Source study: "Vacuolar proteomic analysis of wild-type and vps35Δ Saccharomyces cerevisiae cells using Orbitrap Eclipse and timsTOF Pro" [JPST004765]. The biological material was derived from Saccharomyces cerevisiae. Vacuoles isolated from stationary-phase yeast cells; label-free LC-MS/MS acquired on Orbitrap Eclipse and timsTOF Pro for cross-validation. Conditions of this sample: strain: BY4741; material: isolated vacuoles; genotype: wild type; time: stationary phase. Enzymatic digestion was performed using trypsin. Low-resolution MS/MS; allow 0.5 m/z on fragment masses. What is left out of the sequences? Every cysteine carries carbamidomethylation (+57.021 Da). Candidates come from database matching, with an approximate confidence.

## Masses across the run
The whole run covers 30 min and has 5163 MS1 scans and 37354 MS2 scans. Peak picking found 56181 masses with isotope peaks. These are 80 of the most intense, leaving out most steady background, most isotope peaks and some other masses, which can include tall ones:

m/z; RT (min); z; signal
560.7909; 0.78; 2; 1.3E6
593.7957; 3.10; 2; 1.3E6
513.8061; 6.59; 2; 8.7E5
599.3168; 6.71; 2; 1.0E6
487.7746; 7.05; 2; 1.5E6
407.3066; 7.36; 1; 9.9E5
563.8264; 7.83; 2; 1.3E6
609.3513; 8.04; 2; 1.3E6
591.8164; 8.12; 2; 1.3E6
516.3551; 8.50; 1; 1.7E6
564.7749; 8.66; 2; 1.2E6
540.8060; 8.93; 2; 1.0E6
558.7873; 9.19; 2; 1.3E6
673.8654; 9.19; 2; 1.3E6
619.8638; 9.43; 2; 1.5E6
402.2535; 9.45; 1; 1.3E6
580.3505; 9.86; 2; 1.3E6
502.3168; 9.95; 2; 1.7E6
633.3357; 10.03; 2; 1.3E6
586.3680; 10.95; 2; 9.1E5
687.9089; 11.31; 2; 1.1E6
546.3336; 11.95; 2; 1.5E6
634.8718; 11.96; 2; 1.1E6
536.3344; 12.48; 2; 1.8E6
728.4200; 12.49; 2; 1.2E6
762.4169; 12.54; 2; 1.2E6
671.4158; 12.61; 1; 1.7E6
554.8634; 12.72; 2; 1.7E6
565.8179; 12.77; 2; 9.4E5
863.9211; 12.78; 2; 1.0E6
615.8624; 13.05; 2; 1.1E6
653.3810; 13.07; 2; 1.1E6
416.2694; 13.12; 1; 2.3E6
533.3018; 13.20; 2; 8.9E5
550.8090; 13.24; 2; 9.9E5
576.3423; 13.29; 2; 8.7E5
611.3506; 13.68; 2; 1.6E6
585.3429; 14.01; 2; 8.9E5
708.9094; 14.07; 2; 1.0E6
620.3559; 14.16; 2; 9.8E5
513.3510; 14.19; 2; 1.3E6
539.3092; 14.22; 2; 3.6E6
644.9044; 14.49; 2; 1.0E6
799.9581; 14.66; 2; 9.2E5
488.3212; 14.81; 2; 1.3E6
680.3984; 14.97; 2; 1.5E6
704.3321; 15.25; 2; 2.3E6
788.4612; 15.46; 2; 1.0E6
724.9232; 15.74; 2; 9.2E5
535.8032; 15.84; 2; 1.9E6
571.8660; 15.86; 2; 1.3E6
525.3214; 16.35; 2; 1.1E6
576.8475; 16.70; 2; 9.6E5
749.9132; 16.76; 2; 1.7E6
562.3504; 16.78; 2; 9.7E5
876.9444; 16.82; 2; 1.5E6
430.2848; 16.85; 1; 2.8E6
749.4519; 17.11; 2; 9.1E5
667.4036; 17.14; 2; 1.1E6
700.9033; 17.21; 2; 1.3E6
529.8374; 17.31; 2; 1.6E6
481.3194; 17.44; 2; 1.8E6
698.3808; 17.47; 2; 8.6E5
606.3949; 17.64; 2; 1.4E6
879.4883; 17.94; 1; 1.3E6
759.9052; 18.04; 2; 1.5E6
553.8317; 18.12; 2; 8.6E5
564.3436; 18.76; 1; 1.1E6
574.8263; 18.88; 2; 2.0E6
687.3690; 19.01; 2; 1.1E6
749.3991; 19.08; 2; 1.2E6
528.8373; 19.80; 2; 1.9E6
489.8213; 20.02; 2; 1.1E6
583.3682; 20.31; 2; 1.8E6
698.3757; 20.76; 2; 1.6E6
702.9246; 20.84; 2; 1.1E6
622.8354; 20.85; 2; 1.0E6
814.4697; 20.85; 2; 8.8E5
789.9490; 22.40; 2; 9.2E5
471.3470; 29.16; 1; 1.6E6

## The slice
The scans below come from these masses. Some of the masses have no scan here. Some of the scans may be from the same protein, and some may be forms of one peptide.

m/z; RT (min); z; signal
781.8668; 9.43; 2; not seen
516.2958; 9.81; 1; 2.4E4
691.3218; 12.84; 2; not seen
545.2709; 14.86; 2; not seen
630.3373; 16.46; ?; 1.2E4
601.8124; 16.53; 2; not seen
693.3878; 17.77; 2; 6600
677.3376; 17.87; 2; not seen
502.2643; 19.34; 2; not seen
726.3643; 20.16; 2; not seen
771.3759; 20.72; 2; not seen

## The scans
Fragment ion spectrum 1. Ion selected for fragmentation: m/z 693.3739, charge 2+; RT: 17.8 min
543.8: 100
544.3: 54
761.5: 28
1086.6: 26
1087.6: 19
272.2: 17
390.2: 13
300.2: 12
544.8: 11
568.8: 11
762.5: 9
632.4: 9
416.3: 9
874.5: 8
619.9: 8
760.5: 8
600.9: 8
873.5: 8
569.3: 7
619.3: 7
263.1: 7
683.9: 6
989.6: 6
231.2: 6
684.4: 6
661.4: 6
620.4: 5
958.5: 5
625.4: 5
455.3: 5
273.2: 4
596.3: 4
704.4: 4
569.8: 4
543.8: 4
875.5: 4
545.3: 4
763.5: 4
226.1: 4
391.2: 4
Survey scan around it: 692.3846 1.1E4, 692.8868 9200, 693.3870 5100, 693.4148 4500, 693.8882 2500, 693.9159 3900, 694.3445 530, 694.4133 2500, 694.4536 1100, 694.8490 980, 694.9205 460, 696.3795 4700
Likeliest peptide: WLPDLETDIRK
Match probability: 0.99
Close rivals: -
Interpreted peaks:
543.8: 100 "y9++"
544.3: 54 "?"
761.5: 28 "y6"
1086.6: 26 "y9"
1087.6: 19 "y9 M+1"
272.2: 17 "a2"
390.2: 13 "?"
300.2: 12 "b2"
544.8: 11 "?"
568.8: 11 "?"
762.5: 9 "y6 M+1"
632.4: 9 "y5"
416.3: 9 "y3"
874.5: 8 "y7"
619.9: 8 "?"
760.5: 8 "?"
600.9: 8 "?"
873.5: 8 "?"
569.3: 7 "?"
619.3: 7 "?"
263.1: 7 "?"
683.9: 6 "?"
989.6: 6 "y8"
231.2: 6 "?"
684.4: 6 "prec-H2O++"
661.4: 6 "?"
620.4: 5 "?"
958.5: 5 "?"
625.4: 5 "b5"
455.3: 5 "?"
273.2: 4 "?"
596.3: 4 "?"
704.4: 4 "?"
569.8: 4 "?"
543.8: 4 "?"
875.5: 4 "y7 M+1"
545.3: 4 "?"
763.5: 4 "?"
226.1: 4 "?"
391.2: 4 "?"

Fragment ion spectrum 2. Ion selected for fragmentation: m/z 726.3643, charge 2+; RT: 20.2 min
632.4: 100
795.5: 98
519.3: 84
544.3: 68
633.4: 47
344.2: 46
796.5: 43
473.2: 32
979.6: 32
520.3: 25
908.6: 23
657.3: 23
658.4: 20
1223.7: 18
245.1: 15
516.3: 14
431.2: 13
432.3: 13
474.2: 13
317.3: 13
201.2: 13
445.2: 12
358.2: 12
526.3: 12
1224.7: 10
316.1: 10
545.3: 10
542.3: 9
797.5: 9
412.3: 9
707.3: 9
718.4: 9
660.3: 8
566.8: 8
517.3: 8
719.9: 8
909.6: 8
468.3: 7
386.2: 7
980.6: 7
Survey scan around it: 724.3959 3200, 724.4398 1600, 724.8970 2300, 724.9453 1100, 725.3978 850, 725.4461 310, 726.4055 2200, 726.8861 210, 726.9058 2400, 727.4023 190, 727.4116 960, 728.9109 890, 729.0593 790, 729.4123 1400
Likeliest peptide: DIDEALYISDLGK
Match probability: 0.99
Close rivals: -
Interpreted peaks:
632.4: 100 "y6"
795.5: 98 "y7"
519.3: 84 "y5"
544.3: 68 "b5"
633.4: 47 "y6 M+1"
344.2: 46 "b3"
796.5: 43 "y7 M+1"
473.2: 32 "b4"
979.6: 32 "y9"
520.3: 25 "y5 M+1"
908.6: 23 "y8"
657.3: 23 "b6"
658.4: 20 "?"
1223.7: 18 "y11"
245.1: 15 "?"
516.3: 14 "a5"
431.2: 13 "?"
432.3: 13 "y4"
474.2: 13 "b4 M+1"
317.3: 13 "y3"
201.2: 13 "a2"
445.2: 12 "a4"
358.2: 12 "?"
526.3: 12 "b5-H2O"
1224.7: 10 "y11 M+1"
316.1: 10 "a3"
545.3: 10 "b5 M+1"
542.3: 9 "?"
797.5: 9 "?"
412.3: 9 "?"
707.3: 9 "?"
718.4: 9 "?"
660.3: 8 "?"
566.8: 8 "?"
517.3: 8 "?"
719.9: 8 "?"
909.6: 8 "y8 M+1"
468.3: 7 "?"
386.2: 7 "?"
980.6: 7 "y9 M+1"

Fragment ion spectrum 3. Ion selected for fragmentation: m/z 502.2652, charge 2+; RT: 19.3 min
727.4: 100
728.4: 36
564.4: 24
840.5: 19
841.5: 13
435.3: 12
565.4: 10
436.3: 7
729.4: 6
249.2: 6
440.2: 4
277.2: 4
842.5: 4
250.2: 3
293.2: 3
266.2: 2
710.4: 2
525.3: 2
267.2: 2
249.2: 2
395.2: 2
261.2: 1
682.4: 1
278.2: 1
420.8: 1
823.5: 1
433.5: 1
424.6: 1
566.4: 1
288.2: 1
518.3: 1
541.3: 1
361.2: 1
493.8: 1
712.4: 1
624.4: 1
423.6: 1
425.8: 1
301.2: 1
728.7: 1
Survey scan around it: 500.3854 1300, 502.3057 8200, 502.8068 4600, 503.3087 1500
Likeliest peptide: YLYEFLR
Match probability: 0.99
Close rivals: -
Interpreted peaks:
727.4: 100 "y5"
728.4: 36 "y5 M+1"
564.4: 24 "y4"
840.5: 19 "y6"
841.5: 13 "y6 M+1"
435.3: 12 "y3"
565.4: 10 "y4 M+1"
436.3: 7 "?"
729.4: 6 "?"
249.2: 6 "a2"
440.2: 4 "b3"
277.2: 4 "b2"
842.5: 4 "?"
250.2: 3 "?"
293.2: 3 "?"
266.2: 2 "?"
710.4: 2 "?"
525.3: 2 "?"
267.2: 2 "?"
249.2: 2 "?"
395.2: 2 "?"
261.2: 1 "?"
682.4: 1 "?"
278.2: 1 "?"
420.8: 1 "?"
823.5: 1 "?"
433.5: 1 "?"
424.6: 1 "?"
566.4: 1 "?"
288.2: 1 "?"
518.3: 1 "?"
541.3: 1 "?"
361.2: 1 "?"
493.8: 1 "?"
712.4: 1 "?"
624.4: 1 "?"
423.6: 1 "?"
425.8: 1 "?"
301.2: 1 "?"
728.7: 1 "?"

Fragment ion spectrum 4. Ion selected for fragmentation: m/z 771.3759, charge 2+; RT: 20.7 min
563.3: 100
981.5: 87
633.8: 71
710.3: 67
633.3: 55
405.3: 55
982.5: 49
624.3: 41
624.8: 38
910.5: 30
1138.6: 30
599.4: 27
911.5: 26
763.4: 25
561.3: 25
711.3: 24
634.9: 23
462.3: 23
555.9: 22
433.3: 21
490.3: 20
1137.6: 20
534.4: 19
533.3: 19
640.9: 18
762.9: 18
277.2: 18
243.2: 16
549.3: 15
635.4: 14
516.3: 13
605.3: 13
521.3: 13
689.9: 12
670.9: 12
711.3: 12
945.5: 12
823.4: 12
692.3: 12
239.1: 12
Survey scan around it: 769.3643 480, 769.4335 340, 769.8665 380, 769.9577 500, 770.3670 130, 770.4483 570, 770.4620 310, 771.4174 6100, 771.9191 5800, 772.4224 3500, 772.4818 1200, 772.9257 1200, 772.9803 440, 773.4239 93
Likeliest peptide: YLQGVASLFGEDDK
Match probability: 0.99
Close rivals: -
Interpreted peaks:
563.3: 100 "y5"
981.5: 87 "y9"
633.8: 71 "?"
710.3: 67 "y6"
633.3: 55 "y12++"
405.3: 55 "b3"
982.5: 49 "y9 M+1"
624.3: 41 "?"
624.8: 38 "?"
910.5: 30 "y8"
1138.6: 30 "?"
599.4: 27 "?"
911.5: 26 "?"
763.4: 25 "?"
561.3: 25 "b5"
711.3: 24 "?"
634.9: 23 "?"
462.3: 23 "b4"
555.9: 22 "?"
433.3: 21 "?"
490.3: 20 "?"
1137.6: 20 "y11"
534.4: 19 "?"
533.3: 19 "a5"
640.9: 18 "?"
762.9: 18 "?"
277.2: 18 "b2"
243.2: 16 "?"
549.3: 15 "?"
635.4: 14 "?"
516.3: 13 "?"
605.3: 13 "?"
521.3: 13 "?"
689.9: 12 "y13++"
670.9: 12 "?"
711.3: 12 "y6 M+1"
945.5: 12 "?"
823.4: 12 "y7"
692.3: 12 "y6-H2O"
239.1: 12 "?"

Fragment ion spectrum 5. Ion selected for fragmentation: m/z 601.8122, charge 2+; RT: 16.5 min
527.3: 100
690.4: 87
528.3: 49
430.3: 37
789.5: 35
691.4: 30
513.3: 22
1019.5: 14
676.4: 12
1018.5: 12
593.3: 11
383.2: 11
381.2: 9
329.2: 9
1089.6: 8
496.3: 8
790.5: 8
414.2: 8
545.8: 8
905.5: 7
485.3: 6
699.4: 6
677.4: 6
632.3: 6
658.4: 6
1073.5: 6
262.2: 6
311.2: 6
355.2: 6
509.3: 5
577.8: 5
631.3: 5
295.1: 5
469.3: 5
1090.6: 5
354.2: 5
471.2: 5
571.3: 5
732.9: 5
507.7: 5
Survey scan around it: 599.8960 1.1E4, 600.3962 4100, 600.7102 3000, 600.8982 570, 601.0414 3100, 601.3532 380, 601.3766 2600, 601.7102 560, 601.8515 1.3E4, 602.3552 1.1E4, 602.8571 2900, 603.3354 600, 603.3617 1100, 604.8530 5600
Likeliest peptide: LANDVYPPWK
Match probability: 0.99
Close rivals: -
Interpreted peaks:
527.3: 100 "y4"
690.4: 87 "y5"
528.3: 49 "?"
430.3: 37 "y3"
789.5: 35 "y6"
691.4: 30 "y5 M+1"
513.3: 22 "b5"
1019.5: 14 "?"
676.4: 12 "b6"
1018.5: 12 "y8"
593.3: 11 "?"
383.2: 11 "?"
381.2: 9 "?"
329.2: 9 "?"
1089.6: 8 "y9"
496.3: 8 "b5-NH3"
790.5: 8 "y6 M+1"
414.2: 8 "b4"
545.8: 8 "?"
905.5: 7 "?"
485.3: 6 "a5"
699.4: 6 "?"
677.4: 6 "b6 M+1"
632.3: 6 "?"
658.4: 6 "b6-H2O"
1073.5: 6 "?"
262.2: 6 "?"
311.2: 6 "?"
355.2: 6 "?"
509.3: 5 "y4-H2O"
577.8: 5 "?"
631.3: 5 "?"
295.1: 5 "?"
469.3: 5 "?"
1090.6: 5 "y9 M+1"
354.2: 5 "?"
471.2: 5 "?"
571.3: 5 "?"
732.9: 5 "?"
507.7: 5 "?"

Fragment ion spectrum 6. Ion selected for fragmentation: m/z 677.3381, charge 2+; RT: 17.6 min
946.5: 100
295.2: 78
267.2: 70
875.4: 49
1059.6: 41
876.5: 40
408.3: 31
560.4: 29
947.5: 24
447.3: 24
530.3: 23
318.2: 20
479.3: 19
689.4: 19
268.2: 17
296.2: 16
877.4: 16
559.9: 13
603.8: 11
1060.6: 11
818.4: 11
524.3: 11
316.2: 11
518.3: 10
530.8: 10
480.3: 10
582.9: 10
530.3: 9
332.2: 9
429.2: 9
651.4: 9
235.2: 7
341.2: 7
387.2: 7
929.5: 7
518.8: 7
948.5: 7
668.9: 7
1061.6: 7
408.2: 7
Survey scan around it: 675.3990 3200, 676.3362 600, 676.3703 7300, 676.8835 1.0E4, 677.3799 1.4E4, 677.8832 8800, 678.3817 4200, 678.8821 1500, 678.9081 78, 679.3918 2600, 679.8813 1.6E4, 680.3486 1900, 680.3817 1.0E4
Likeliest peptide: FFIAGEELEGNK
Match probability: 0.99
Close rivals: -
Interpreted peaks:
946.5: 100 "y9"
295.2: 78 "b2"
267.2: 70 "a2"
875.4: 49 "y8"
1059.6: 41 "y10"
876.5: 40 "?"
408.3: 31 "b3"
560.4: 29 "y5"
947.5: 24 "y9 M+1"
447.3: 24 "y4"
530.3: 23 "y10++"
318.2: 20 "y3"
479.3: 19 "b4"
689.4: 19 "y6"
268.2: 17 "?"
296.2: 16 "?"
877.4: 16 "?"
559.9: 13 "?"
603.8: 11 "y11++"
1060.6: 11 "y10 M+1"
818.4: 11 "y7"
524.3: 11 "?"
316.2: 11 "?"
518.3: 10 "b5-H2O"
530.8: 10 "?"
480.3: 10 "?"
582.9: 10 "?"
530.3: 9 "?"
332.2: 9 "?"
429.2: 9 "y4-H2O or y8-H2O++"
651.4: 9 "?"
235.2: 7 "?"
341.2: 7 "?"
387.2: 7 "?"
929.5: 7 "y9-NH3"
518.8: 7 "?"
948.5: 7 "?"
668.9: 7 "?"
1061.6: 7 "?"
408.2: 7 "?"

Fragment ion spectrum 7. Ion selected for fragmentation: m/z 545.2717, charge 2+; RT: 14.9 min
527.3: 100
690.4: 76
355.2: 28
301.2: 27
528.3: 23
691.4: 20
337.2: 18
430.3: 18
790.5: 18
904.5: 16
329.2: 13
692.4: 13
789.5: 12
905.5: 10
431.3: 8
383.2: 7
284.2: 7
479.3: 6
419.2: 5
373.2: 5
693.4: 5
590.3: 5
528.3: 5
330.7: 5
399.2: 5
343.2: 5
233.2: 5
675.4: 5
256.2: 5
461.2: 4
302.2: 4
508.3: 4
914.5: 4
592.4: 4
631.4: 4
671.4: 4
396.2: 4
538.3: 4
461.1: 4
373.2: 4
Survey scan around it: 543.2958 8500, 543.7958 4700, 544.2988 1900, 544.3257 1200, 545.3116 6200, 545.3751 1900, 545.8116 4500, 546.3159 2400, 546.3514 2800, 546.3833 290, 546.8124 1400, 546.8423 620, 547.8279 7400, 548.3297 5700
Against scan 5, this peptide measures about 113.08 Da lighter. Recurring here: that scan's y3, y4, y5 and y6. Shifted by that mass: that scan's b4 to 301.2 (b3 here).
Likeliest peptide: ANDVYPPWK
Match probability: 0.99
Close rivals: -
Interpreted peaks:
527.3: 100 "y4"
690.4: 76 "y5"
355.2: 28 "?"
301.2: 27 "b3"
528.3: 23 "?"
691.4: 20 "y5 M+1"
337.2: 18 "?"
430.3: 18 "y3"
790.5: 18 "?"
904.5: 16 "y7"
329.2: 13 "?"
692.4: 13 "?"
789.5: 12 "y6"
905.5: 10 "y7 M+1"
431.3: 8 "?"
383.2: 7 "b4-NH3"
284.2: 7 "b3-NH3"
479.3: 6 "?"
419.2: 5 "?"
373.2: 5 "?"
693.4: 5 "?"
590.3: 5 "?"
528.3: 5 "y4 M+1"
330.7: 5 "?"
399.2: 5 "?"
343.2: 5 "?"
233.2: 5 "?"
675.4: 5 "?"
256.2: 5 "?"
461.2: 4 "?"
302.2: 4 "?"
508.3: 4 "?"
914.5: 4 "?"
592.4: 4 "?"
631.4: 4 "?"
671.4: 4 "?"
396.2: 4 "?"
538.3: 4 "?"
461.1: 4 "?"
373.2: 4 "?"

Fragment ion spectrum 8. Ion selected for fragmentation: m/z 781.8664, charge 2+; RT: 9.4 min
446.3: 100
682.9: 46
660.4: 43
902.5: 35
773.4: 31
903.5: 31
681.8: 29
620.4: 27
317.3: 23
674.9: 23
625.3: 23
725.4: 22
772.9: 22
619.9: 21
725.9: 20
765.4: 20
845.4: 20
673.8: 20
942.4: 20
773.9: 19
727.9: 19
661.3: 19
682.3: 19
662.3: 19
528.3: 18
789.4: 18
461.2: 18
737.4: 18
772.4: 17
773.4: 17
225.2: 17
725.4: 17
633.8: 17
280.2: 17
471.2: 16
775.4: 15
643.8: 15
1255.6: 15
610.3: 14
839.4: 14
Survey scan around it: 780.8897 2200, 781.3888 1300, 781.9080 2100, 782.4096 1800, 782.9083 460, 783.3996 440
Likeliest peptide: LSSDGNSNQDVEIGK
Match probability: 0.99
Close rivals: -
Interpreted peaks:
446.3: 100 "y4"
682.9: 46 "?"
660.4: 43 "y6"
902.5: 35 "y8"
773.4: 31 "?"
903.5: 31 "?"
681.8: 29 "y13++"
620.4: 27 "?"
317.3: 23 "y3"
674.9: 23 "?"
625.3: 23 "?"
725.4: 22 "y14++"
772.9: 22 "prec-H2O++"
619.9: 21 "?"
725.9: 20 "?"
765.4: 20 "?"
845.4: 20 "?"
673.8: 20 "?"
942.4: 20 "?"
773.9: 19 "?"
727.9: 19 "?"
661.3: 19 "b7"
682.3: 19 "?"
662.3: 19 "?"
528.3: 18 "y5-NH3"
789.4: 18 "?"
461.2: 18 "?"
737.4: 18 "?"
772.4: 17 "?"
773.4: 17 "?"
225.2: 17 "?"
725.4: 17 "?"
633.8: 17 "?"
280.2: 17 "?"
471.2: 16 "?"
775.4: 15 "b8"
643.8: 15 "?"
1255.6: 15 "?"
610.3: 14 "?"
839.4: 14 "?"

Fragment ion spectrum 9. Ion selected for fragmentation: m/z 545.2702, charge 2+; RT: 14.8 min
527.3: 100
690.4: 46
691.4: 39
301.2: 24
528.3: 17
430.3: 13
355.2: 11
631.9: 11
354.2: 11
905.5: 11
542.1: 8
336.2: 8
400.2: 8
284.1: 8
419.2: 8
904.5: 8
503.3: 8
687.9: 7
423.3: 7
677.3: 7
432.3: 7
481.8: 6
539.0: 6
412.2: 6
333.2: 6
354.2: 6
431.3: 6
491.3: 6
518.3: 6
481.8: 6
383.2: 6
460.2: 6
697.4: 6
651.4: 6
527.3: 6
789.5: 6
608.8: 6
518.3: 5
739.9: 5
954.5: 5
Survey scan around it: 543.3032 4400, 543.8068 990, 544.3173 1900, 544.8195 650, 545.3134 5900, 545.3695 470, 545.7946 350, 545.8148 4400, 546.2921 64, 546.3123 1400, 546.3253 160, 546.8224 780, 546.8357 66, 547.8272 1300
Same precursor as scan 7 and at about the same time. Shared peaks include that scan's b3, y3, y4, y5, y6 and y7.
Likeliest peptide: ANDVYPPWK
Match probability: 0.99
Close rivals: -
Interpreted peaks:
527.3: 100 "y4"
690.4: 46 "y5"
691.4: 39 "?"
301.2: 24 "b3"
528.3: 17 "y4 M+1"
430.3: 13 "y3"
355.2: 11 "?"
631.9: 11 "?"
354.2: 11 "?"
905.5: 11 "?"
542.1: 8 "?"
336.2: 8 "?"
400.2: 8 "b4"
284.1: 8 "b3-NH3"
419.2: 8 "?"
904.5: 8 "y7"
503.3: 8 "?"
687.9: 7 "?"
423.3: 7 "?"
677.3: 7 "?"
432.3: 7 "?"
481.8: 6 "?"
539.0: 6 "?"
412.2: 6 "y3-H2O"
333.2: 6 "y2"
354.2: 6 "?"
431.3: 6 "?"
491.3: 6 "?"
518.3: 6 "?"
481.8: 6 "?"
383.2: 6 "b4-NH3"
460.2: 6 "?"
697.4: 6 "?"
651.4: 6 "?"
527.3: 6 "?"
789.5: 6 "y6"
608.8: 6 "?"
518.3: 5 "?"
739.9: 5 "?"
954.5: 5 "?"

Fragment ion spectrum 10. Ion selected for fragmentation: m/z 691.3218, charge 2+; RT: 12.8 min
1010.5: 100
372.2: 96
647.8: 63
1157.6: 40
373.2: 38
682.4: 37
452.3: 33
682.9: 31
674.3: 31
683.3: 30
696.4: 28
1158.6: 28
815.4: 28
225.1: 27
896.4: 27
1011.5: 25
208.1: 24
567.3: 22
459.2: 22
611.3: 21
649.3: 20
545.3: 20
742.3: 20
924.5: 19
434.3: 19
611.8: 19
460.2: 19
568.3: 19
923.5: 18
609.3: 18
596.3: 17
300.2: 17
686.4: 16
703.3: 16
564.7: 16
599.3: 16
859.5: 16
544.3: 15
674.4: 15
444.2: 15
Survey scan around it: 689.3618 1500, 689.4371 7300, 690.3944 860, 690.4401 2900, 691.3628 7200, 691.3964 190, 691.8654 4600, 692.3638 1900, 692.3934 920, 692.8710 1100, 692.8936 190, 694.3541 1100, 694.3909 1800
Likeliest peptide: SHFSNLEDASFK
Match probability: 0.99
Close rivals: -
Interpreted peaks:
1010.5: 100 "y9"
372.2: 96 "b3"
647.8: 63 "y11++"
1157.6: 40 "y10"
373.2: 38 "?"
682.4: 37 "prec-H2O++"
452.3: 33 "y4"
682.9: 31 "?"
674.3: 31 "?"
683.3: 30 "?"
696.4: 28 "y6"
1158.6: 28 "y10 M+1"
815.4: 28 "b7"
225.1: 27 "b2"
896.4: 27 "?"
1011.5: 25 "y9 M+1"
208.1: 24 "b2-NH3"
567.3: 22 "y5"
459.2: 22 "b4"
611.3: 21 "?"
649.3: 20 "?"
545.3: 20 "a5"
742.3: 20 "?"
924.5: 19 "?"
434.3: 19 "y4-H2O"
611.8: 19 "?"
460.2: 19 "?"
568.3: 19 "?"
923.5: 18 "y8"
609.3: 18 "?"
596.3: 17 "?"
300.2: 17 "?"
686.4: 16 "b6"
703.3: 16 "?"
564.7: 16 "?"
599.3: 16 "?"
859.5: 16 "?"
544.3: 15 "?"
674.4: 15 "?"
444.2: 15 "?"

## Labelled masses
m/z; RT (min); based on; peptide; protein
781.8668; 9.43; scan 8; LSSDGNSNQDVEIGK; VTC3
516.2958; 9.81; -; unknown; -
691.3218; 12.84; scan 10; SHFSNLEDASFK; VTC3
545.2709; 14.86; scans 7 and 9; ANDVYPPWK; VTC3
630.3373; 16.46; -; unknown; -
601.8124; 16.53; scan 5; LANDVYPPWK; VTC3
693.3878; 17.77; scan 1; WLPDLETDIRK; VTC3
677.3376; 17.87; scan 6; FFIAGEELEGNK; YFR006W
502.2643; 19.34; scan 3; YLYEFLR; VTC3
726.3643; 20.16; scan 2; DIDEALYISDLGK; YFR006W
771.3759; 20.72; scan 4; YLQGVASLFGEDDK; VTC3

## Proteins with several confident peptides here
- Scans 1, 3, 4, 5, 7, 8, 9 and 10: 7 peptides of Vacuolar transporter chaperone 3 complex subunit 3 (VTC3, Q02725). These scans cover residues 7-16, 169-175, 195-206, 268-282, 528-541 and 549-559 of its 835 residues.
- Scans 2 and 6: 2 peptides of Uncharacterized peptidase YFR006W (YFR006W, P43590). These scans cover residues 99-110 and 175-187 of its 535 residues.